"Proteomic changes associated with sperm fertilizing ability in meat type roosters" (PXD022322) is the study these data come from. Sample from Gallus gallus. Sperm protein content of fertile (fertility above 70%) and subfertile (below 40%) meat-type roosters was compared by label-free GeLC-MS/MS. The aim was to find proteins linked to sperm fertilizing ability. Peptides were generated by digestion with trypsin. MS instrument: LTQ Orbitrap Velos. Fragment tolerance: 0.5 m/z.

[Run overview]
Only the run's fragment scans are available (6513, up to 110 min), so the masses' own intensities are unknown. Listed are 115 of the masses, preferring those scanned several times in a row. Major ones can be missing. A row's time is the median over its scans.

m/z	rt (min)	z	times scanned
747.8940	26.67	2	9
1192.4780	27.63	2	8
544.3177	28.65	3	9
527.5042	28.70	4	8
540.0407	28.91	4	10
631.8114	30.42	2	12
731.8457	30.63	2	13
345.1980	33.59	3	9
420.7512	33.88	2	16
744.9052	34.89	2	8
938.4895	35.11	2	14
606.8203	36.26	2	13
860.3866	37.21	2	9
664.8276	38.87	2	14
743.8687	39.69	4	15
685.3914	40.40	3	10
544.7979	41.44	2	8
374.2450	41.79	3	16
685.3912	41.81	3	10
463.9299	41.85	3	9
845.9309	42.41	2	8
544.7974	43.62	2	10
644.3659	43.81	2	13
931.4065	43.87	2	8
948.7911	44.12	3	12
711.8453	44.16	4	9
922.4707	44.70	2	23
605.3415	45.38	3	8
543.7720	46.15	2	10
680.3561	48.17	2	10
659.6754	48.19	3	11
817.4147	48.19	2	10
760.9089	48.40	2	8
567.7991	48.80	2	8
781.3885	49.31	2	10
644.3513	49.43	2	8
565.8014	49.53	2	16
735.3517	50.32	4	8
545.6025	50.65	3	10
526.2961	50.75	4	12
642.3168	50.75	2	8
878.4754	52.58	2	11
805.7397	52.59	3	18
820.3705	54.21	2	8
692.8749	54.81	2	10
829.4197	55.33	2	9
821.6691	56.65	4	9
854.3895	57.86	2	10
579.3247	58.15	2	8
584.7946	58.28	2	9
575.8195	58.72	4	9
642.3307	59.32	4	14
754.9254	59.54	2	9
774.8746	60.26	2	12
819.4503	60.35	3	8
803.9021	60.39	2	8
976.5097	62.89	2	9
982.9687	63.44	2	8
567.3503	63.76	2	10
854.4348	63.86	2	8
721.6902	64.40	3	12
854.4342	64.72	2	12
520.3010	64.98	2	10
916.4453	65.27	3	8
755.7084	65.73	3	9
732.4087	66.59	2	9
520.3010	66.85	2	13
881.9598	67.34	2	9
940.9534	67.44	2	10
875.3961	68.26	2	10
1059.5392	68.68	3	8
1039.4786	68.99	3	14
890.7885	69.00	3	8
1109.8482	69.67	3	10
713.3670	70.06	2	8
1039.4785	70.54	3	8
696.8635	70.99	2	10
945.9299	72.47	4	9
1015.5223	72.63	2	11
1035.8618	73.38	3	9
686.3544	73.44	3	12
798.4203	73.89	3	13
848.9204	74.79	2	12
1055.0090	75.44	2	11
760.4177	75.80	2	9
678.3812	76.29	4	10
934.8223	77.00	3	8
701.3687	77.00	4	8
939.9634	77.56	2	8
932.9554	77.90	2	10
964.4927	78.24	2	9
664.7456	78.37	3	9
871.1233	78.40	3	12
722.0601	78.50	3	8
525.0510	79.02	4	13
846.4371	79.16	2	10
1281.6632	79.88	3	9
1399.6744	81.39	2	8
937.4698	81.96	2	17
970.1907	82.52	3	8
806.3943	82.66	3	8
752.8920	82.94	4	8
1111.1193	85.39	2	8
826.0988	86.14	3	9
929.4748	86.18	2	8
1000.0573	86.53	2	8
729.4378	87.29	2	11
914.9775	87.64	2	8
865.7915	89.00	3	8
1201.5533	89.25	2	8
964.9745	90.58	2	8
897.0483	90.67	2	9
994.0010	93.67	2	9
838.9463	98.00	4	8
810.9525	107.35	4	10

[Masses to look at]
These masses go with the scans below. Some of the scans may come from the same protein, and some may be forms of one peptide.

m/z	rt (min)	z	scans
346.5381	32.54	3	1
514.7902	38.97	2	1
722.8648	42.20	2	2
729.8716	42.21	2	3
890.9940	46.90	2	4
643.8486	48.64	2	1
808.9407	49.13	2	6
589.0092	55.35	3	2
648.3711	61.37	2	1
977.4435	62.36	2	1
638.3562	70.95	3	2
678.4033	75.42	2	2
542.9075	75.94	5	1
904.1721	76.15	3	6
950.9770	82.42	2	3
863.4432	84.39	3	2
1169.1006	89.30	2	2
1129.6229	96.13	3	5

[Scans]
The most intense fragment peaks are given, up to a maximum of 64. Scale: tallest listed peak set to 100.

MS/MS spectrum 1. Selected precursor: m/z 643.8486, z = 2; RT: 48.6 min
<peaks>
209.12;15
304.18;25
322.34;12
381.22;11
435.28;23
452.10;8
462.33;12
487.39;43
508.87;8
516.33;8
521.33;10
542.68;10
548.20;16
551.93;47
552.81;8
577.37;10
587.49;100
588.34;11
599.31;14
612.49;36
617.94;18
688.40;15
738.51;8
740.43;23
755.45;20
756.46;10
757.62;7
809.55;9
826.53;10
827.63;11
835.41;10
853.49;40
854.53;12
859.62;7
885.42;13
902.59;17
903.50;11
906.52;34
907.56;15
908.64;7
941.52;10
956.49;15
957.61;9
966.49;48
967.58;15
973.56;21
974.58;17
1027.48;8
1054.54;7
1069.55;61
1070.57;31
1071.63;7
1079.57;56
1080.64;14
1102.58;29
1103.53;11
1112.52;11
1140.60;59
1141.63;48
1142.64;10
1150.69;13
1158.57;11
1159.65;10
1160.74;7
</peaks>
Matched peaks:
m/z 381.22: y(3) +YAK
m/z 599.31: y(5) +FA
m/z 755.45: y(6) +R
m/z 902.59: y(7) +F
m/z 973.56: y(8) +A
m/z 487.39: y(8)²⁺
m/z 1102.58: y(9) +E
m/z 551.93: y(9)²⁺
m/z 587.49: y(10)²⁺ +A
m/z 688.40: b(6)
m/z 835.41: b(7) +F
m/z 906.52: b(8) +A
m/z 1069.55: b(9) +Y
m/z 1140.60: b(10) +A
m/z 435.28: y(4)-NH3
m/z 738.51: y(6)-NH3
m/z 956.49: y(8)-NH3
m/z 756.46: y(6) 13C
m/z 903.50: y(7) 13C
m/z 907.56: b(8) 13C
m/z 957.61: y(8)-NH3 13C
m/z 1070.57: b(9) 13C
m/z 1103.53: y(9) 13C
m/z 1141.63: b(10) 13C
Sequence: IAEAFRFAYAK
Confidence: 99%
From: Glutathione hydrolase (GGT2, A0A8V1A0P1)

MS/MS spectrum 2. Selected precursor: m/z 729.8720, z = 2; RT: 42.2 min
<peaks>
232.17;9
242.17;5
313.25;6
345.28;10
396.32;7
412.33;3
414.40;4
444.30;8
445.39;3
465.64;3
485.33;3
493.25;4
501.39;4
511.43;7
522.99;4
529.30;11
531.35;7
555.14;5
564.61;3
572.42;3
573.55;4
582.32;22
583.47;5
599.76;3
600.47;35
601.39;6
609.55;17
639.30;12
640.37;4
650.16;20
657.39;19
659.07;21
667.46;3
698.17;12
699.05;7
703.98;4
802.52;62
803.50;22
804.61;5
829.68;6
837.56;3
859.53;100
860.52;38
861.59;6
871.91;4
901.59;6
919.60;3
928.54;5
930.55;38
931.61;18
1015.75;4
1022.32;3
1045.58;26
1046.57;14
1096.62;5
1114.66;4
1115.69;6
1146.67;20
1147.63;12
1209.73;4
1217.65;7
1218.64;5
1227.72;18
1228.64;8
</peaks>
Matched peaks:
m/z 232.17: y(2) +GR
m/z 345.28: y(3) +I
m/z 444.30: y(4) +V
m/z 531.35: y(5) +S
m/z 802.52: y(7) +PC(pam)
m/z 859.53: y(8) +G
m/z 930.55: y(9) +A
m/z 1045.58: y(10) +D
m/z 1146.67: y(11) +T
m/z 1217.65: y(12) +A
m/z 609.55: y(12)²⁺
m/z 659.07: y(13)²⁺ +V
m/z 242.17: b(3) +AAV
m/z 313.25: b(4) +A
m/z 414.40: b(5) +T
m/z 529.30: b(6) +D
m/z 657.39: b(8) +AG
m/z 928.54: b(10) +PC(pam)
m/z 1114.66: b(12) +SV
m/z 1227.72: b(13) +I
m/z 396.32: b(5)-H2O
m/z 511.43: b(6)-H2O
m/z 582.32: b(7)-H2O
m/z 639.30: b(8)-H2O
m/z 1096.62: b(12)-H2O
m/z 1209.73: b(13)-H2O
m/z 501.39: a(6)
m/z 600.47: b(7) or y(12)-H2O²⁺
m/z 583.47: b(7)-H2O 13C
m/z 640.37: b(8)-H2O 13C
m/z 803.50: y(7) 13C
m/z 860.52: y(8) 13C
m/z 931.61: y(9) 13C
m/z 1046.57: y(10) 13C
m/z 1147.63: y(11) 13C
m/z 1218.64: y(12) 13C
m/z 1228.64: b(13) 13C
Sequence: AAVATDAGPC(pam)SVIGR
Confidence: 75%
From: Glutathione hydrolase (GGT2, A0A8V1A0P1), if the peptide is right

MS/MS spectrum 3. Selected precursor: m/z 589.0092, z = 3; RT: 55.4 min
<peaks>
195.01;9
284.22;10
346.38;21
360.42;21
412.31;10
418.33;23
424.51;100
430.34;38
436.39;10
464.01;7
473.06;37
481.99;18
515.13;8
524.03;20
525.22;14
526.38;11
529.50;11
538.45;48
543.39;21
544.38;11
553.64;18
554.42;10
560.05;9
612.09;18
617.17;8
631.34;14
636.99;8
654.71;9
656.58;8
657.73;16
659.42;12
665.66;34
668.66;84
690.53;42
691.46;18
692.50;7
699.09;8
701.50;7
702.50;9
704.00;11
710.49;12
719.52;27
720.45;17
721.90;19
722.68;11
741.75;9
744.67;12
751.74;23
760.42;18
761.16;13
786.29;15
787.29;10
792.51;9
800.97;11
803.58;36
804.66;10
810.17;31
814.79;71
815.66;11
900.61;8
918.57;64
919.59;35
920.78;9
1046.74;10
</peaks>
Matched peaks:
m/z 430.34: y(4)
m/z 543.39: y(5) +L
m/z 690.53: y(6) +F
m/z 803.58: y(7) +L
m/z 918.57: y(8) +D
m/z 1046.74: y(9) +K
m/z 524.03: y(9)²⁺
m/z 617.17: y(10)²⁺ +W
m/z 665.66: y(11)²⁺ +P
m/z 721.90: y(12)²⁺ +L
m/z 786.29: y(13)²⁺ +K
m/z 814.79: y(14)²⁺ +G
m/z 436.39: b(4)
m/z 719.52: b(6) +PW
m/z 360.42: b(6)²⁺
m/z 424.51: b(7)²⁺ +K
m/z 538.45: b(9)²⁺ +DL
m/z 612.09: b(10)²⁺ +F
m/z 668.66: b(11)²⁺ +L
m/z 760.42: b(13)²⁺ +PS
m/z 810.17: b(14)²⁺ +V
m/z 412.31: y(4)-H2O
m/z 900.61: y(8)-H2O
m/z 418.33: b(4)-H2O
m/z 701.50: b(6)-H2O
m/z 473.06: b(8)-H2O²⁺
m/z 529.50: b(9)-H2O²⁺
m/z 659.42: b(11)-H2O²⁺
m/z 481.99: b(8)²⁺ or y(12)³⁺
m/z 691.46: y(6) 13C
m/z 720.45: b(6) 13C
m/z 804.66: y(7) 13C
m/z 919.59: y(8) 13C
Sequence: HGKLPWKDLFLPSVK
Confidence: 99%
From: Glutathione hydrolase (GGT2, A0A8V1A0P1)

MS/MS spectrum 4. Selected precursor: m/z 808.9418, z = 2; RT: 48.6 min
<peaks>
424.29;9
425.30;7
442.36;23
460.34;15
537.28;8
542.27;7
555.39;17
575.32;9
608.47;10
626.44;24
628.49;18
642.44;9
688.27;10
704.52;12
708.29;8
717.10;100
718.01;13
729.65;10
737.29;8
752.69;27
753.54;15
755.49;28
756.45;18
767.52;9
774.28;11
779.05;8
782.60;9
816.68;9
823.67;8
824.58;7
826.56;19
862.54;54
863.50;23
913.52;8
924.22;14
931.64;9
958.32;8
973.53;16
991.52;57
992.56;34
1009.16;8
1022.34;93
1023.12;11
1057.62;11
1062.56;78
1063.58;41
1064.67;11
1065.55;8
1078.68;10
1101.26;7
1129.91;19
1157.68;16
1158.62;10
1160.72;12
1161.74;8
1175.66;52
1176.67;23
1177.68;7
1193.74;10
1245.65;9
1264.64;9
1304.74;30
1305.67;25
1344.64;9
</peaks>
Matched peaks:
m/z 460.34: y(4)
m/z 575.32: y(5) +D
m/z 704.52: y(6) +E
m/z 862.54: y(8) +AS
m/z 991.52: y(9) +E
m/z 1062.56: y(10) +A
m/z 1175.66: y(11) +L
m/z 1304.74: y(12) +E
m/z 717.10: y(13)²⁺ +K
m/z 752.69: y(14)²⁺ +A
m/z 442.36: b(4)
m/z 555.39: b(5) +L
m/z 626.44: b(6) +A
m/z 755.49: b(7) +E
m/z 826.56: b(8) +A
m/z 913.52: b(9) +S
m/z 973.53: y(9)-H2O
m/z 424.29: b(4)-H2O
m/z 537.28: b(5)-H2O
m/z 608.47: b(6)-H2O
m/z 1157.68: b(11) or y(11)-H2O
m/z 863.50: y(8) 13C
m/z 992.56: y(9) 13C
m/z 1063.58: y(10) 13C
m/z 1176.67: y(11) 13C
m/z 1305.67: y(12) 13C
Sequence: IAKELAEASEDSILK
Confidence: 99%
From: ATP synthase F(0) complex subunit e, mitochondrial (rbf, Q9YH14)

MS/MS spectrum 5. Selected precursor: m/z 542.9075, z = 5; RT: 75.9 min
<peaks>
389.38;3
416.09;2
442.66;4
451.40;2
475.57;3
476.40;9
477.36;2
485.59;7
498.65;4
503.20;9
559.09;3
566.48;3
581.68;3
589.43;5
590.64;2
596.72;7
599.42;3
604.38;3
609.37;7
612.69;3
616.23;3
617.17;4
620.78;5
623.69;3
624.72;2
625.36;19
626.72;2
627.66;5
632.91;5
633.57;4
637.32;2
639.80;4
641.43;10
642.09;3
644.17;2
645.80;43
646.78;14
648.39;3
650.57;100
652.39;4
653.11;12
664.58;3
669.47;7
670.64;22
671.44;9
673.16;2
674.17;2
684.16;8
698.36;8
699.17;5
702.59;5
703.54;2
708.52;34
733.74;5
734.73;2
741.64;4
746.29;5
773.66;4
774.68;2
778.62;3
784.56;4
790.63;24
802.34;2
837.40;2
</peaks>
Matched peaks:
m/z 476.40: y(4)
m/z 589.43: y(5) +L
m/z 702.59: y(6) +L
m/z 773.66: y(7) +A
m/z 645.80: y(17)³⁺
m/z 698.36: y(19)³⁺ +SA
m/z 670.64: b(18)³⁺
m/z 708.52: b(19)³⁺ +L
m/z 477.36: y(4) 13C
m/z 703.54: y(6) 13C
m/z 774.68: y(7) 13C
Sequence: ITKFESAFLAHVLSQHQALLSTIR
Confidence: 99%
From: ATP synthase subunit alpha (ATP5F1AZ, A0A1D5PN54)

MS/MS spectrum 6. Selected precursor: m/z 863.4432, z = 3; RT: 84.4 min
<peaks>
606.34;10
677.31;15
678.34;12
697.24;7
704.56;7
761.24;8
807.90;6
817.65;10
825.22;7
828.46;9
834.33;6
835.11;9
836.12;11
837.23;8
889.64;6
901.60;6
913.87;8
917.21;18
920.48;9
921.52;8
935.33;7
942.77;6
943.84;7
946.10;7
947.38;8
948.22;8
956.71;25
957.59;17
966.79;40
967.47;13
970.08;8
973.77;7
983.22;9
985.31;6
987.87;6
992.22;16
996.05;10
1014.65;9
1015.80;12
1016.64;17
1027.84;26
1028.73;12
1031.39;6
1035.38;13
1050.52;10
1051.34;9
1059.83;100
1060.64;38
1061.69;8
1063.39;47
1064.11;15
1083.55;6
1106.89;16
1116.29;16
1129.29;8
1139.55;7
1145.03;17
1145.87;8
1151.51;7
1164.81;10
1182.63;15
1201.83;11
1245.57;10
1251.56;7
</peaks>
Matched peaks:
m/z 606.34: y(6)
m/z 677.31: y(7) +A
m/z 920.48: y(9) +GW
m/z 1035.38: y(10) +D
m/z 1251.56: y(12) +TD
m/z 704.56: y(13)²⁺ +R
m/z 817.65: y(15)²⁺ +IL
m/z 917.21: y(17)²⁺ +QA
m/z 966.79: y(18)²⁺ +V
m/z 1059.83: y(20)²⁺ +SV
m/z 1116.29: y(21)²⁺ +I
m/z 1145.03: y(22)²⁺ +G
m/z 1201.83: y(23)²⁺ +N
m/z 1245.57: y(24)²⁺ +S
m/z 835.11: b(16)²⁺
m/z 956.71: b(18)²⁺ +GW
m/z 992.22: b(19)²⁺ +A
m/z 1027.84: b(20)²⁺ +A
m/z 1063.39: b(21)²⁺ +A
m/z 1106.89: b(22)²⁺ +S
m/z 983.22: b(19)-H2O²⁺
m/z 1050.52: b(11)-H2O or y(20)-H2O²⁺
Sequence: VSNGISVVQAILRTDDGWAAASDSR
Confidence: 99%
From: Glutathione hydrolase (GGT2, A0A8V1A0P1)

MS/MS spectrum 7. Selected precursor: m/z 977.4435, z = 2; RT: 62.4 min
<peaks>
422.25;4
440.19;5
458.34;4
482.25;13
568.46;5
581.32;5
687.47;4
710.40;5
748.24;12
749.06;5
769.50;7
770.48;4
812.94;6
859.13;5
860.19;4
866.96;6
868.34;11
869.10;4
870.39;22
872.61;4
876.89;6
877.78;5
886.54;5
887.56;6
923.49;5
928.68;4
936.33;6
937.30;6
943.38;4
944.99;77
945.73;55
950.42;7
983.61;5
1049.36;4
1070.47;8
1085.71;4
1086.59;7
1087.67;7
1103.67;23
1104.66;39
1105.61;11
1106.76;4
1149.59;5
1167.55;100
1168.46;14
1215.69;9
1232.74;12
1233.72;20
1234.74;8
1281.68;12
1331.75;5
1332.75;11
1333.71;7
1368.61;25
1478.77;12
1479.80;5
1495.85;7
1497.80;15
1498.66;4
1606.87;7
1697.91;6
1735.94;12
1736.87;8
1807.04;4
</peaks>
Matched peaks:
m/z 482.25: y(3) +FC(cam)R
m/z 581.32: y(4) +V
m/z 710.40: y(5) +E
m/z 870.39: y(6) +C(cam)
m/z 983.61: y(7) +L
m/z 1070.47: y(8) +S
m/z 1167.55: y(9) +P
m/z 1281.68: y(10) +N
m/z 1368.61: y(11) +S
m/z 1497.80: y(12) +E
m/z 1697.91: y(14) +SI
m/z 1149.59: y(9)-H2O
m/z 440.19: b(4)-NH3
m/z 769.50: b(7)-H2O
m/z 943.38: a(9)
m/z 1168.46: y(9) 13C
m/z 1498.66: y(12) 13C
Sequence: QQSIESNPSLC(cam)EVFC(cam)R
Confidence: 99%
From: Glutathione hydrolase (GGT2, A0A8V1A0P1)

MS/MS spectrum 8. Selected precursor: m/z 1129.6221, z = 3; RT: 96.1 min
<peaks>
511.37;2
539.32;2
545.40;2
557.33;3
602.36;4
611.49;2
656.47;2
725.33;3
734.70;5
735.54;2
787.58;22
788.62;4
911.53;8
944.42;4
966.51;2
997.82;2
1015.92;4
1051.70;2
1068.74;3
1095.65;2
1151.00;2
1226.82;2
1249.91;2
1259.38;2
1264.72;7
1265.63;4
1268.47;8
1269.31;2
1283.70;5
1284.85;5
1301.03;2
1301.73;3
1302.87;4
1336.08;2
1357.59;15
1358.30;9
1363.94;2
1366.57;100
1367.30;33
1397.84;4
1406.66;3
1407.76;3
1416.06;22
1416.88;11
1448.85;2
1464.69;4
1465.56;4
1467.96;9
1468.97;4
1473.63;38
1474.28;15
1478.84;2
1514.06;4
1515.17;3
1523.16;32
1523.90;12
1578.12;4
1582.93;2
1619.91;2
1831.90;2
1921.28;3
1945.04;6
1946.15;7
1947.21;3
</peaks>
Matched peaks:
m/z 545.40: y(5)
m/z 602.36: y(6) +G
m/z 787.58: y(8) +GK
m/z 1226.82: y(12)
m/z 1283.70: y(13) +G
m/z 1467.96: y(15) +AL
m/z 734.70: y(15)²⁺
m/z 1582.93: y(16) +D
m/z 1268.47: y(25)²⁺
m/z 1366.57: y(27)²⁺ +PV
m/z 911.53: y(27)³⁺
m/z 1416.06: y(28)²⁺ +V
m/z 944.42: y(28)³⁺
m/z 1473.63: y(29)²⁺ +D
m/z 1523.16: y(30)²⁺ +V
m/z 557.33: b(6)
m/z 656.47: b(7) +V
m/z 1301.03: b(26)²⁺
m/z 1357.59: y(27)-H2O²⁺
m/z 1514.06: y(30)-H2O²⁺
m/z 788.62: y(8) 13C
m/z 1284.85: y(13) 13C
m/z 1468.97: y(15) 13C
Sequence: TGAIVDVPVGEELLGRVVDALGNPIDGKGPITSK
Confidence: 90%
From: ATP synthase subunit alpha (ATP5F1AZ, A0A1D5PN54)

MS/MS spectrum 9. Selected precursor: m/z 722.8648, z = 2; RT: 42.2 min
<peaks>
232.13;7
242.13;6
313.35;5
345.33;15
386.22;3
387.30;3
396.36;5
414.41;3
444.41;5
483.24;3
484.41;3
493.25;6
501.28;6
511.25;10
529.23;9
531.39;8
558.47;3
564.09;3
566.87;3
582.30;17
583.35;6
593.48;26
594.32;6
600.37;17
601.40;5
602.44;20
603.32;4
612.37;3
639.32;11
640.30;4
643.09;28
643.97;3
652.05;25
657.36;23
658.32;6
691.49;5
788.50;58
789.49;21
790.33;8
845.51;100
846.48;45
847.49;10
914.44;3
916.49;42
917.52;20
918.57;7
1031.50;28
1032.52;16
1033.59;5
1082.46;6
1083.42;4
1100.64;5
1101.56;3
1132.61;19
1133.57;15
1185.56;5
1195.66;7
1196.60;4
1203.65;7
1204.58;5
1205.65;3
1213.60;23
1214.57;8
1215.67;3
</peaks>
Matched peaks:
m/z 232.13: y(2) +GR
m/z 345.33: y(3) +I
m/z 444.41: y(4) +V
m/z 531.39: y(5) +S
m/z 691.49: y(6) +C(cam)
m/z 788.50: y(7) +P
m/z 845.51: y(8) +G
m/z 916.49: y(9) +A
m/z 1031.50: y(10) +D
m/z 1132.61: y(11) +T
m/z 566.87: y(11)²⁺
m/z 1203.65: y(12) +A
m/z 602.44: y(12)²⁺
m/z 652.05: y(13)²⁺ +V
m/z 242.13: b(3) +AAV
m/z 313.35: b(4) +A
m/z 529.23: b(6) +TD
m/z 600.37: b(7) +A
m/z 657.36: b(8) +G
m/z 914.44: b(10) +PC(cam)
m/z 1100.64: b(12) +SV
m/z 1213.60: b(13) +I
m/z 593.48: y(12)-H2O²⁺
m/z 643.09: y(13)-H2O²⁺
m/z 396.36: b(5)-H2O
m/z 511.25: b(6)-H2O
m/z 582.30: b(7)-H2O
m/z 639.32: b(8)-H2O
m/z 1082.46: b(12)-H2O
m/z 1195.66: b(13)-H2O
m/z 501.28: a(6)
m/z 583.35: b(7)-H2O 13C
m/z 601.40: b(7) 13C
m/z 640.30: b(8)-H2O 13C
m/z 658.32: b(8) 13C
m/z 789.49: y(7) 13C
m/z 846.48: y(8) 13C
m/z 917.52: y(9) 13C
m/z 1032.52: y(10) 13C
m/z 1083.42: b(12)-H2O 13C
m/z 1101.56: b(12) 13C
m/z 1133.57: y(11) 13C
m/z 1196.60: b(13)-H2O 13C
m/z 1204.58: y(12) 13C
m/z 1214.57: b(13) 13C
Sequence: AAVATDAGPC(cam)SVIGR
Confidence: 99%
From: Glutathione hydrolase (GGT2, A0A8V1A0P1)

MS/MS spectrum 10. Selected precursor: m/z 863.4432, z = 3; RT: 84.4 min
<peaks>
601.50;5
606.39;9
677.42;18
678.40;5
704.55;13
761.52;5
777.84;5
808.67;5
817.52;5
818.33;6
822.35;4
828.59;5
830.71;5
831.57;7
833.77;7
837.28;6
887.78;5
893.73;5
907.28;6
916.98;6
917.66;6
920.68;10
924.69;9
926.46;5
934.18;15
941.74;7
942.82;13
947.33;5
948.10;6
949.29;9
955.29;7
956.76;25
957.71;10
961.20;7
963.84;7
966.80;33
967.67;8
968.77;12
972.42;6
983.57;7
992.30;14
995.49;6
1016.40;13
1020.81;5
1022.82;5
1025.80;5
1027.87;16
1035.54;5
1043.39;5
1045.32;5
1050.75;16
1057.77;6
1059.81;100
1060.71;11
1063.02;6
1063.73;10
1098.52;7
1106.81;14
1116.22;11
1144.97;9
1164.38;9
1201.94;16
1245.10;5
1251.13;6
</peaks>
The same precursor as scan 6 and at about the same time. Shared peaks include that scan's y(13)²⁺, y(15)²⁺, y(17)²⁺, y(18)²⁺, y(20)²⁺, y(21)²⁺, y(22)²⁺ and y(23)²⁺.
Matched peaks:
m/z 606.39: y(6)
m/z 677.42: y(7) +A
m/z 920.68: y(9) +GW
m/z 1035.54: y(10) +D
m/z 704.55: y(13)²⁺ +RTD
m/z 817.52: y(15)²⁺ +IL
m/z 916.98: y(17)²⁺ +QA
m/z 966.80: y(18)²⁺ +V
m/z 1016.40: y(19)²⁺ +V
m/z 1059.81: y(20)²⁺ +S
m/z 1116.22: y(21)²⁺ +I
m/z 1144.97: y(22)²⁺ +G
m/z 1201.94: y(23)²⁺ +N
m/z 956.76: b(18)²⁺
m/z 992.30: b(19)²⁺ +A
m/z 1027.87: b(20)²⁺ +A
m/z 1106.81: b(22)²⁺ +AS
m/z 1164.38: b(23)²⁺ +D
m/z 1050.75: b(11)-H2O or y(20)-H2O²⁺
m/z 678.40: y(7) 13C
Sequence: VSNGISVVQAILRTDDGWAAASDSR
Confidence: 99%
From: Glutathione hydrolase (GGT2, A0A8V1A0P1)

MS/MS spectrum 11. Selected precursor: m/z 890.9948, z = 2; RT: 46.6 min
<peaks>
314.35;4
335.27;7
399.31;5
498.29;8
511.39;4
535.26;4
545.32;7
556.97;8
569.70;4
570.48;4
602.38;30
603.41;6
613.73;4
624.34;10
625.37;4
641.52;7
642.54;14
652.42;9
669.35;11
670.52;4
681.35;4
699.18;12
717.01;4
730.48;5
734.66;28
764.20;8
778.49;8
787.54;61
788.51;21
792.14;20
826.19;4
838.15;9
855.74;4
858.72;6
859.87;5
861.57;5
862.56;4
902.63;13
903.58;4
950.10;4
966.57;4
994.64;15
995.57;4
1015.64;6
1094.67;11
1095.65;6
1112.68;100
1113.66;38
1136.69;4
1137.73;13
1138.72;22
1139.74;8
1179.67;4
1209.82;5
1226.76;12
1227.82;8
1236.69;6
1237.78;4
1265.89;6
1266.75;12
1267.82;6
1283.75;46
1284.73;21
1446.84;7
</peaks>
Against scan 8, this peptide measures about 1605.87 Da lighter. The peaks in common include that scan's y(5), y(6), y(8), y(12), y(13) and y(15)²⁺.
Matched peaks:
m/z 335.27: y(3) +TSK
m/z 545.32: y(5) +PI
m/z 602.38: y(6) +G
m/z 730.48: y(7) +K
m/z 787.54: y(8) +G
m/z 902.63: y(9) +D
m/z 1015.64: y(10) +I
m/z 1112.68: y(11) +P
m/z 556.97: y(11)²⁺
m/z 1226.76: y(12) +N
m/z 1283.75: y(13) +G
m/z 642.54: y(13)²⁺
m/z 699.18: y(14)²⁺ +L
m/z 734.66: y(15)²⁺ +A
m/z 792.14: y(16)²⁺ +D
m/z 314.35: b(3) +VVD
m/z 498.29: b(5) +AL
m/z 669.35: b(7) +GN
m/z 994.64: b(10) +PID
m/z 1179.67: b(12) +GK
m/z 1236.69: b(13) +G
m/z 1446.84: b(15) +PI
m/z 1094.67: y(11)-H2O
m/z 1265.89: y(13)-H2O
m/z 1266.75: y(13)-NH3
m/z 652.42: b(7)-NH3
m/z 861.57: b(9)-H2O
m/z 641.52: a(7)
m/z 966.57: a(10)
m/z 603.41: y(6) 13C
m/z 670.52: b(7) 13C
m/z 788.51: y(8) 13C
m/z 903.58: y(9) 13C
m/z 995.57: b(10) 13C
m/z 1113.66: y(11) 13C
m/z 1227.82: y(12) 13C
m/z 1237.78: b(13) 13C
m/z 1267.82: y(13)-NH3 13C
m/z 1284.73: y(13) 13C
Sequence: VVDALGNPIDGKGPITSK
Confidence: 99%
From: ATP synthase subunit alpha (ATP5F1AZ, A0A1D5PN54)

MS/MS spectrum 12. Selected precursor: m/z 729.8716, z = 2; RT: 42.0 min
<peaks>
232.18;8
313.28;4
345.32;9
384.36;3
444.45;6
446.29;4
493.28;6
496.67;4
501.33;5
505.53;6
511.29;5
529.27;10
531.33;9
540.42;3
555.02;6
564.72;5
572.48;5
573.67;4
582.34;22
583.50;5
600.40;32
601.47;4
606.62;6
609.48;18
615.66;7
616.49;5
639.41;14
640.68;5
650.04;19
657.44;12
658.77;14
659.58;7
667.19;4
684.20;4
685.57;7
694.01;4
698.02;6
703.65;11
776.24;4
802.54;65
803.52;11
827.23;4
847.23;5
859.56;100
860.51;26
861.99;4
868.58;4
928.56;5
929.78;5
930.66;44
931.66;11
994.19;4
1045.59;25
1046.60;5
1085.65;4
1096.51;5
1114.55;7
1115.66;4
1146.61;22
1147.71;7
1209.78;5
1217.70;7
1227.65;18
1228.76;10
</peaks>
Compared with scan 9, this peptide measures about 14.01 Da heavier. Recurring here: that scan's b(4), b(6), b(7), b(8), y(2), y(3), y(4) and y(5). Moved by the same mass: that scan's b(10) to 928.56, b(12) to 1114.55, b(13) to 1227.65, y(7) to 802.54, y(8) to 859.56.
Matched peaks:
m/z 232.18: y(2) +GR
m/z 345.32: y(3) +I
m/z 444.45: y(4) +V
m/z 531.33: y(5) +S
m/z 802.54: y(7) +PC(pam)
m/z 859.56: y(8) +G
m/z 930.66: y(9) +A
m/z 1045.59: y(10) +D
m/z 1146.61: y(11) +T
m/z 1217.70: y(12) +A
m/z 609.48: y(12)²⁺
m/z 658.77: y(13)²⁺ +V
m/z 313.28: b(4)
m/z 529.27: b(6) +TD
m/z 600.40: b(7) +A
m/z 657.44: b(8) +G
m/z 928.56: b(10) +PC(pam)
m/z 1114.55: b(12) +SV
m/z 1227.65: b(13) +I
m/z 650.04: y(13)-H2O²⁺
m/z 511.29: b(6)-H2O
m/z 582.34: b(7)-H2O
m/z 639.41: b(8)-H2O
m/z 1096.51: b(12)-H2O
m/z 1209.78: b(13)-H2O
m/z 501.33: a(6)
m/z 583.50: b(7)-H2O 13C
m/z 601.47: b(7) 13C
m/z 803.52: y(7) 13C
m/z 860.51: y(8) 13C
m/z 931.66: y(9) 13C
m/z 1046.60: y(10) 13C
m/z 1115.66: b(12) 13C
m/z 1147.71: y(11) 13C
m/z 1228.76: b(13) 13C
Sequence: AAVATDAGPC(pam)SVIGR
Confidence: 75%
From: Glutathione hydrolase (GGT2, A0A8V1A0P1), if the peptide is right

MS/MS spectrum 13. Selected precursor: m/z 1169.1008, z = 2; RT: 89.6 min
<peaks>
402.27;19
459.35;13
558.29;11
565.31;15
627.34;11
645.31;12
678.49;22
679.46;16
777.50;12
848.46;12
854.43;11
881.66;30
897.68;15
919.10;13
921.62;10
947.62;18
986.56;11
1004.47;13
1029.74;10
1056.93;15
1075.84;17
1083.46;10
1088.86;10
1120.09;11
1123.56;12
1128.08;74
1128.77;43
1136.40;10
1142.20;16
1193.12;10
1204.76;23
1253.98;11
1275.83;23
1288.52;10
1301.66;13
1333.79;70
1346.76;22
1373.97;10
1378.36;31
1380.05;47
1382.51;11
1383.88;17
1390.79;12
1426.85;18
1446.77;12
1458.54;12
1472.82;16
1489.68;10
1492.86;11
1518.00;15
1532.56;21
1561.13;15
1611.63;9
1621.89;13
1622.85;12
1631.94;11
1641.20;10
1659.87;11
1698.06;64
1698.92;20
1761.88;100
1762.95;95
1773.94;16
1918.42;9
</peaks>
Matched peaks:
m/z 402.27: y(4)
m/z 565.31: y(5) +Y
m/z 678.49: y(6) +I
m/z 777.50: y(7) +V
m/z 848.46: y(8) +A
m/z 947.62: y(9) +V
m/z 1075.84: y(10) +Q
m/z 1204.76: y(11) +E
m/z 1333.79: y(12) +E
m/z 1446.77: y(13) +I
m/z 1518.00: y(14) +A
m/z 1761.88: y(16) +PM(ox)
m/z 881.66: y(16)²⁺
m/z 1004.47: b(9)
m/z 1390.79: b(12) +EEQ
m/z 1489.68: b(13) +V
m/z 1659.87: b(15) +AV
m/z 459.35: b(4)-H2O
m/z 558.29: b(5)-H2O
m/z 986.56: b(9)-H2O
m/z 1472.82: b(13)-NH3
m/z 645.31: a(6)
m/z 1762.95: y(16) 13C
Sequence: QGQYVPM(ox)AIEEQVAVIYAGVR
Confidence: 99%
From: ATP synthase subunit alpha (ATP5F1AZ, A0A1D5PN54)

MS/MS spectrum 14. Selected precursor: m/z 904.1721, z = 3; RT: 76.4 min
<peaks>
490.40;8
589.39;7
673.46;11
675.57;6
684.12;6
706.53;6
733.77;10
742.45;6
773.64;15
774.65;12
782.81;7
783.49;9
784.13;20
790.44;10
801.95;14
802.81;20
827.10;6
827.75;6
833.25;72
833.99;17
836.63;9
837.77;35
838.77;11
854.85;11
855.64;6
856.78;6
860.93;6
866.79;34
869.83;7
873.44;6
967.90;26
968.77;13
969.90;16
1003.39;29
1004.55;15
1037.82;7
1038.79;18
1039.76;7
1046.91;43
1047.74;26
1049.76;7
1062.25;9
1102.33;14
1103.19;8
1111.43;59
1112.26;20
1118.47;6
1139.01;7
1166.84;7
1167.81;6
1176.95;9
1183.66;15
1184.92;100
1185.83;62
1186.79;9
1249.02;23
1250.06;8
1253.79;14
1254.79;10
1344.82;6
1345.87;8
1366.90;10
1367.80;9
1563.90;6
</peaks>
Matched peaks:
m/z 589.39: y(5)
m/z 773.64: y(7) +AL
m/z 1038.79: y(9) +HQ
m/z 1166.84: y(10) +Q
m/z 1253.79: y(11) +S
m/z 1366.90: y(12) +L
m/z 684.12: y(12)²⁺
m/z 733.77: y(13)²⁺ +V
m/z 801.95: y(14)²⁺ +H
m/z 837.77: y(15)²⁺ +A
m/z 967.90: y(17)²⁺ +FL
m/z 1003.39: y(18)²⁺ +A
m/z 1046.91: y(19)²⁺ +S
m/z 1111.43: y(20)²⁺ +E
m/z 1184.92: y(21)²⁺ +F
m/z 790.44: y(21)³⁺
m/z 1249.02: y(22)²⁺ +K
m/z 833.25: y(22)³⁺
m/z 866.79: y(23)³⁺ +T
m/z 490.40: b(4)
m/z 706.53: b(6) +ES
m/z 1344.82: b(12)
m/z 969.90: b(17)²⁺
m/z 1118.47: b(20)²⁺ +ALL
m/z 1102.33: y(20)-H2O²⁺
m/z 1039.76: y(9) 13C
m/z 1167.81: y(10) 13C
m/z 1254.79: y(11) 13C
m/z 1367.80: y(12) 13C
Sequence: ITKFESAFLAHVLSQHQALLSTIR
Confidence: 99%
From: ATP synthase subunit alpha (ATP5F1AZ, A0A1D5PN54)

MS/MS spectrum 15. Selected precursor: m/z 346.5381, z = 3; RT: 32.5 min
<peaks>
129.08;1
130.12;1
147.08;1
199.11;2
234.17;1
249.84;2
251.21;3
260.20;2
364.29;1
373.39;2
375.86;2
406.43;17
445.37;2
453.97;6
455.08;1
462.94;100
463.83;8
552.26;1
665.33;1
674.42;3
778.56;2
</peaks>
Matched peaks:
m/z 260.20: y(2) +IK
m/z 674.42: y(6)
m/z 406.43: y(7)²⁺ +H
m/z 462.94: y(8)²⁺ +L
m/z 364.29: b(3) +ILH
m/z 665.33: b(6) +EGD
m/z 453.97: y(8)-H2O²⁺
Sequence: ILHEGDIIK
Confidence: 99%
From: Glutathione hydrolase (GGT2, A0A8V1A0P1)

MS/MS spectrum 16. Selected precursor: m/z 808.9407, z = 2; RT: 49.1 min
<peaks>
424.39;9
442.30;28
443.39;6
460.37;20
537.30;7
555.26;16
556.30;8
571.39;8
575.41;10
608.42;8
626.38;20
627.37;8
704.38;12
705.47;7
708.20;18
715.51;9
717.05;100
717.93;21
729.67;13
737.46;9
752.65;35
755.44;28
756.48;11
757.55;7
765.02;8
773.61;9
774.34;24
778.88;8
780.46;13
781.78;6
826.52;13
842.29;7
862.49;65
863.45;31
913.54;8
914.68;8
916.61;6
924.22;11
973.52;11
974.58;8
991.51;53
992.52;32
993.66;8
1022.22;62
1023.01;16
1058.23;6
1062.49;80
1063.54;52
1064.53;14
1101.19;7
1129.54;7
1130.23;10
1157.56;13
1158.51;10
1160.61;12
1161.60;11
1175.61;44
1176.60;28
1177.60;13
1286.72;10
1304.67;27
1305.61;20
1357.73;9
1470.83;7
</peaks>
The same precursor as scan 4. Recurring here: that scan's y(6), y(8), y(9), y(10), y(11), y(12), y(13)²⁺ and y(14)²⁺.
Matched peaks:
m/z 460.37: y(4)
m/z 575.41: y(5) +D
m/z 704.38: y(6) +E
m/z 862.49: y(8) +AS
m/z 991.51: y(9) +E
m/z 1062.49: y(10) +A
m/z 1175.61: y(11) +L
m/z 1304.67: y(12) +E
m/z 717.05: y(13)²⁺ +K
m/z 752.65: y(14)²⁺ +A
m/z 442.30: b(4)
m/z 555.26: b(5) +L
m/z 626.38: b(6) +A
m/z 755.44: b(7) +E
m/z 826.52: b(8) +A
m/z 913.54: b(9) +S
m/z 1157.56: b(11) +ED
m/z 1357.73: b(13) +SI
m/z 1470.83: b(14) +L
m/z 973.52: y(9)-H2O
m/z 424.39: b(4)-H2O
m/z 537.30: b(5)-H2O
m/z 608.42: b(6)-H2O
m/z 737.46: b(7)-H2O
m/z 1129.54: a(11)
m/z 627.37: b(6) 13C
m/z 705.47: y(6) 13C
m/z 756.48: b(7) 13C
m/z 863.45: y(8) 13C
m/z 974.58: y(9)-H2O 13C
m/z 992.52: y(9) 13C
m/z 1063.54: y(10) 13C
m/z 1158.51: b(11) 13C
m/z 1176.60: y(11) 13C
m/z 1305.61: y(12) 13C
Sequence: IAKELAEASEDSILK
Confidence: 99%
From: ATP synthase F(0) complex subunit e, mitochondrial (rbf, Q9YH14)

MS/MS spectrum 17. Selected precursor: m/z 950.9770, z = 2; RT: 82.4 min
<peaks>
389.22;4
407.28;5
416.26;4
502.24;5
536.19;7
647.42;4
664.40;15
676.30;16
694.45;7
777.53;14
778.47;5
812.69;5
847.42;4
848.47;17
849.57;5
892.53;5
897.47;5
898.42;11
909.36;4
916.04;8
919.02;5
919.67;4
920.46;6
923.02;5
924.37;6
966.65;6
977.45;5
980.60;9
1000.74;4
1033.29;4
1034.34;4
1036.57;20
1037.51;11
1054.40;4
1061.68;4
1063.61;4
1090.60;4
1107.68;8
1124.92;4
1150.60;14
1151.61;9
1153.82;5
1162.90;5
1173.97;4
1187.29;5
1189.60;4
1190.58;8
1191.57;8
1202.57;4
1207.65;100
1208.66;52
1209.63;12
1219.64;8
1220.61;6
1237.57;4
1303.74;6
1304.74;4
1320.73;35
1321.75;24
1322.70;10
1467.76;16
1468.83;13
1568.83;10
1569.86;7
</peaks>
Matched peaks:
m/z 536.19: y(4)
m/z 664.40: y(5) +K
m/z 920.46: b(7)
m/z 1237.57: b(9) +WM
m/z 647.42: y(5)-NH3
m/z 777.53: y(6)-H2O
m/z 1207.65: y(9)-NH3
m/z 1219.64: b(9)-H2O
m/z 892.53: a(7)
m/z 1208.66: y(9)-NH3 13C
Sequence: FLQKC(cam)ENWMKFLEK
Confidence: 90%
From: Nesprin-2 (SYNE2, A0A8V0YVI8)

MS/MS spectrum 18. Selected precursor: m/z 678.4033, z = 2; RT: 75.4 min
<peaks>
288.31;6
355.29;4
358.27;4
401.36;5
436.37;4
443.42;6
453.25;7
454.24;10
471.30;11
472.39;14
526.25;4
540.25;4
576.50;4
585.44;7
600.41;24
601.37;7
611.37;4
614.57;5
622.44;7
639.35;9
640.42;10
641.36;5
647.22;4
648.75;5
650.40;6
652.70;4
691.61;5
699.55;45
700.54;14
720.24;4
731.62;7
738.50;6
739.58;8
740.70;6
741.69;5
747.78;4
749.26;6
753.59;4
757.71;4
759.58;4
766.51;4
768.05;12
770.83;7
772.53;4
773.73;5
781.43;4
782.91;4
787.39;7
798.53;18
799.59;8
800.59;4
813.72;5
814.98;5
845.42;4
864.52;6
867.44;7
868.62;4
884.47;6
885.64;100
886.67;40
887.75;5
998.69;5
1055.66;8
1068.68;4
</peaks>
Matched peaks:
m/z 288.31: y(2) +LR
m/z 401.36: y(3) +I
m/z 472.39: y(4) +A
m/z 600.41: y(5) +Q
m/z 699.55: y(6) +V
m/z 798.53: y(7) +V
m/z 885.64: y(8) +S
m/z 998.69: y(9) +I
m/z 1055.66: y(10) +G
m/z 585.44: y(11)²⁺ +N
m/z 358.27: b(4)
m/z 471.30: b(5) +I
m/z 884.47: b(9)
m/z 1068.68: b(11) +AI
m/z 453.25: b(5)-H2O
m/z 454.24: b(5)-NH3
m/z 540.25: b(6)-H2O
m/z 639.35: b(7)-H2O
m/z 640.42: b(7)-NH3
m/z 738.50: b(8)-H2O
m/z 739.58: b(8)-NH3
m/z 601.37: y(5) 13C
m/z 700.54: y(6) 13C
m/z 799.59: y(7) 13C
m/z 886.67: y(8) 13C
Sequence: VSNGISVVQAILR
Confidence: 99%
From: Glutathione hydrolase (GGT2, A0A8V1A0P1)

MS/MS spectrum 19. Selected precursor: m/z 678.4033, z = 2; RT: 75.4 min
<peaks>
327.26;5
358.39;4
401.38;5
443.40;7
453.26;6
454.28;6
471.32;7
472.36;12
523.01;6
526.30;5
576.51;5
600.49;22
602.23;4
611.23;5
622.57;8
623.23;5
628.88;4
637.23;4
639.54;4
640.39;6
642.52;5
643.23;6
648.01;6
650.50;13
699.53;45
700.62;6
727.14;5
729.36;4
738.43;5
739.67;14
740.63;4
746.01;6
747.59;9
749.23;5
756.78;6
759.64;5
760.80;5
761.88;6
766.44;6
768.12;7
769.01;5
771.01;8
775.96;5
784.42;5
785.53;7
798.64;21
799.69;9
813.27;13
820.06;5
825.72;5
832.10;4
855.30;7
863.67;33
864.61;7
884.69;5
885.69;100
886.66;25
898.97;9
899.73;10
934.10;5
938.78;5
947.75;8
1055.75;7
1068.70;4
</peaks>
Same precursor as scan 18 and at about the same time. Recurring here: that scan's b(11), y(3), y(4), y(5), y(6), y(7), y(8) and y(10).
Matched peaks:
m/z 401.38: y(3) +ILR
m/z 472.36: y(4) +A
m/z 600.49: y(5) +Q
m/z 699.53: y(6) +V
m/z 798.64: y(7) +V
m/z 885.69: y(8) +S
m/z 1055.75: y(10) +GI
m/z 358.39: b(4)
m/z 471.32: b(5) +I
m/z 884.69: b(9)
m/z 1068.70: b(11) +AI
m/z 453.26: b(5)-H2O
m/z 640.39: b(7)-NH3
m/z 738.43: b(8)-H2O
m/z 700.62: y(6) 13C
m/z 799.69: y(7) 13C
m/z 886.66: y(8) 13C
Sequence: VSNGISVVQAILR
Confidence: 99%
From: Glutathione hydrolase (GGT2, A0A8V1A0P1)

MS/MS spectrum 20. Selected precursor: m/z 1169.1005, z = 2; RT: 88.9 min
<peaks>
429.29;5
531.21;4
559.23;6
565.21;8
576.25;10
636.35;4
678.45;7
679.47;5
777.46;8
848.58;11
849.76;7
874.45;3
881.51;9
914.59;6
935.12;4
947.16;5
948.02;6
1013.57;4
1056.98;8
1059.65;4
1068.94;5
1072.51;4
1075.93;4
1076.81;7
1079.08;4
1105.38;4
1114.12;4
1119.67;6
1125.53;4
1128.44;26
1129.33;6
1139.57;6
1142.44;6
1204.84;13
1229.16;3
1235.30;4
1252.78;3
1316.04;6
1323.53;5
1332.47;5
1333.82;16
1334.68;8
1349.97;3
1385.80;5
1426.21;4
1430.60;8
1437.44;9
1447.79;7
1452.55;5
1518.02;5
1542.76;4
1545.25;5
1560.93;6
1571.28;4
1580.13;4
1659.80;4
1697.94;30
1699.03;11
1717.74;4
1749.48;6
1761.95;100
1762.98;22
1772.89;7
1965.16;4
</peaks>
The same precursor as scan 13. Shared peaks include that scan's y(6), y(7), y(8), y(11), y(12), y(14), y(16) and y(16)²⁺.
Matched peaks:
m/z 565.21: y(5)
m/z 678.45: y(6) +I
m/z 777.46: y(7) +V
m/z 848.58: y(8) +A
m/z 1204.84: y(11) +EQV
m/z 1333.82: y(12) +E
m/z 1518.02: y(14) +AI
m/z 1761.95: y(16) +PM(ox)
m/z 881.51: y(16)²⁺
m/z 1076.81: y(19)²⁺ +QYV
m/z 576.25: b(5)
m/z 1560.93: b(14)
m/z 1659.80: b(15) +V
m/z 1772.89: b(16) +I
m/z 559.23: b(5)-NH3
m/z 874.45: b(8)-NH3
m/z 1542.76: b(14)-H2O
m/z 849.76: y(8) 13C
m/z 1334.68: y(12) 13C
m/z 1762.98: y(16) 13C
Sequence: QGQYVPM(ox)AIEEQVAVIYAGVR
Confidence: 99%
From: ATP synthase subunit alpha (ATP5F1AZ, A0A1D5PN54)

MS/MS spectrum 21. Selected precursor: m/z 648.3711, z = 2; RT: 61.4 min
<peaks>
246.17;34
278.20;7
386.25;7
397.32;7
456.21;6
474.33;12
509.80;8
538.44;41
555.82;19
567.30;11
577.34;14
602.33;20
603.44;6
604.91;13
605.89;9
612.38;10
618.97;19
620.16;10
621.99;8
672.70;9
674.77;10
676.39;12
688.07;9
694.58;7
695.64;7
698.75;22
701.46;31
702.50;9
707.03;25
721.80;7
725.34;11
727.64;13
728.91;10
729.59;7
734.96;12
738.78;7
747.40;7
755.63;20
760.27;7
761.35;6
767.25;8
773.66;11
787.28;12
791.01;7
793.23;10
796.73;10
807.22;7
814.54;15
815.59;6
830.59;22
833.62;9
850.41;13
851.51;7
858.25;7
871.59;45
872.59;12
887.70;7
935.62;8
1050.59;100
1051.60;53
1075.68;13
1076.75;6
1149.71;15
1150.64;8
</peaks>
Matched peaks:
m/z 246.17: y(2) +VK
m/z 474.33: y(4) +LD
m/z 602.33: y(5) +K
m/z 701.46: y(6) +V
m/z 814.54: y(7) +L
m/z 871.59: y(8) +G
m/z 509.80: y(9)²⁺ +F
m/z 1075.68: y(10) +G
m/z 538.44: y(10)²⁺
m/z 278.20: b(3) +GYG
m/z 694.58: b(7)
m/z 935.62: b(9) +KL
m/z 1050.59: b(10) +D
m/z 1149.71: b(11) +V
m/z 456.21: y(4)-H2O
m/z 577.34: b(6)-H2O
m/z 676.39: b(7)-H2O
m/z 397.32: a(4)
m/z 567.30: a(6)
m/z 603.44: y(5) 13C
m/z 702.50: y(6) 13C
m/z 815.59: y(7) 13C
m/z 872.59: y(8) 13C
m/z 1051.60: b(10) 13C
m/z 1076.75: y(10) 13C
m/z 1150.64: b(11) 13C
Sequence: GYGFGLVKLDVK
Confidence: 99%
From: Non-selective voltage-gated ion channel VDAC2 (VDAC2, A0A8V0ZV58)

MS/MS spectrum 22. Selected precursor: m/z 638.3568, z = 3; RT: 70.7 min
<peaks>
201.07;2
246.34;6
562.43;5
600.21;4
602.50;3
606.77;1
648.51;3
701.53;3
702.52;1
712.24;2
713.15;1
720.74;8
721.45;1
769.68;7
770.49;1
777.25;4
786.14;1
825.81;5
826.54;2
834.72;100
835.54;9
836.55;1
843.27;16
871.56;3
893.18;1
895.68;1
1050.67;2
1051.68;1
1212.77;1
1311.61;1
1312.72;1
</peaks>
Against scan 21, this peptide measures about 617.32 Da heavier. Shared peaks include scan 21's y(2), y(5), y(6) and y(8).
Matched peaks:
m/z 246.34: y(2) +VK
m/z 602.50: y(5) +KLD
m/z 701.53: y(6) +V
m/z 871.56: y(8) +GL
m/z 648.51: y(12)²⁺
m/z 769.68: y(14)²⁺ +NK
m/z 843.27: y(15)²⁺ +F
m/z 562.43: y(15)³⁺
m/z 1212.77: b(11)
m/z 720.74: b(13)²⁺ +VK
m/z 777.25: b(14)²⁺ +L
m/z 834.72: b(15)²⁺ +D
m/z 702.52: y(6) 13C
Sequence: DIFNKGYGFGLVKLDVK
Confidence: 99%
From: Non-selective voltage-gated ion channel VDAC2 (VDAC2, A0A8V0ZV58)

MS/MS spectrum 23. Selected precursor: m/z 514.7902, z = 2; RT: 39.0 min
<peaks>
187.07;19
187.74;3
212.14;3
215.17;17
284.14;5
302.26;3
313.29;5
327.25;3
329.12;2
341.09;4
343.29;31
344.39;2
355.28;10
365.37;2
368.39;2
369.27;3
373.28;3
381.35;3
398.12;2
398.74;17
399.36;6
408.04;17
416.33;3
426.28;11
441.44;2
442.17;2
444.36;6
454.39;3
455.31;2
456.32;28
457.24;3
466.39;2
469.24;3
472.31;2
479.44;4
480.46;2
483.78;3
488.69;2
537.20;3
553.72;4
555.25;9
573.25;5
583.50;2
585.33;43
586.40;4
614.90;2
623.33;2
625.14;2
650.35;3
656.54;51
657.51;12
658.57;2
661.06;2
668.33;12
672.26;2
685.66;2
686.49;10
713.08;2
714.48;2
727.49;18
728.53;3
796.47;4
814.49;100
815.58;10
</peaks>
Matched peaks:
m/z 343.29: y(3) +PAR
m/z 456.32: y(4) +L
m/z 585.33: y(5) +E
m/z 656.54: y(6) +A
m/z 727.49: y(7) +A
m/z 814.49: y(8) +S
m/z 408.04: y(8)²⁺
m/z 215.17: b(2) +TL
m/z 302.26: b(3) +S
m/z 373.28: b(4) +A
m/z 444.36: b(5) +A
m/z 573.25: b(6) +E
m/z 686.49: b(7) +L
m/z 796.47: y(8)-H2O
m/z 398.74: y(8)-H2O²⁺
m/z 355.28: b(4)-H2O
m/z 426.28: b(5)-H2O
m/z 555.25: b(6)-H2O
m/z 668.33: b(7)-H2O
m/z 187.07: a(2)
m/z 416.33: a(5)
m/z 457.24: y(4) 13C
m/z 586.40: y(5) 13C
m/z 657.51: y(6) 13C
m/z 728.53: y(7) 13C
m/z 815.58: y(8) 13C
Sequence: TLSAAELPAR
Confidence: 99%
From: Cilia and flagella associated protein 57 (CFAP57, A0A8V0ZRE1)

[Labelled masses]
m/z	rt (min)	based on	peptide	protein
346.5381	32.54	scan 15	ILHEGDIIK	GGT2
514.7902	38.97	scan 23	TLSAAELPAR	CFAP57
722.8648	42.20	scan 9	AAVATDAGPC(cam)SVIGR	GGT2
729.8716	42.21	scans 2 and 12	AAVATDAGPC(pam)SVIGR (uncertain)	GGT2, if the peptide is right
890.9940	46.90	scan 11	VVDALGNPIDGKGPITSK	ATP5F1AZ
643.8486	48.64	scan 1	IAEAFRFAYAK	GGT2
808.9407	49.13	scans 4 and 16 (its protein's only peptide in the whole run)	IAKELAEASEDSILK	rbf (rests on one peptide)
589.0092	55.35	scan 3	HGKLPWKDLFLPSVK	GGT2
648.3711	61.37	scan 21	GYGFGLVKLDVK	VDAC2
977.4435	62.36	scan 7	QQSIESNPSLC(cam)EVFC(cam)R	GGT2
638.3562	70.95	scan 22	DIFNKGYGFGLVKLDVK	VDAC2
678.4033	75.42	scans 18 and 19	VSNGISVVQAILR	GGT2
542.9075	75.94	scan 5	ITKFESAFLAHVLSQHQALLSTIR	ATP5F1AZ
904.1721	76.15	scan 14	ITKFESAFLAHVLSQHQALLSTIR	ATP5F1AZ
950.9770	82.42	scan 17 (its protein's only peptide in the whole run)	FLQKC(cam)ENWMKFLEK	SYNE2 (rests on one peptide)
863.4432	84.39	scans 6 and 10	VSNGISVVQAILRTDDGWAAASDSR	GGT2
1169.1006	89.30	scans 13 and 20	QGQYVPM(ox)AIEEQVAVIYAGVR	ATP5F1AZ
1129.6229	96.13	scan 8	TGAIVDVPVGEELLGRVVDALGNPIDGKGPITSK	ATP5F1AZ

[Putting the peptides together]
- Scans 1, 3, 6, 7, 9, 10, 15, 18 and 19: 7 peptides of Glutathione hydrolase (GGT2, A0A8V1A0P1). These scans cover residues 146-160, 253-267, 287-302, 306-314, 421-431 and 642-666 of its 674 residues. Scans 2 and 12 may belong here too.
- Scans 5, 8, 11, 13, 14 and 20: 4 peptides of ATP synthase subunit alpha (ATP5F1AZ, A0A1D5PN54). These scans cover residues 134-167, 473-493 and 504-527 of its 553 residues.
- Scans 21 and 22: 2 peptides of Non-selective voltage-gated ion channel VDAC2 (VDAC2, A0A8V0ZV58). These scans cover residues 49-65 of its 316 residues.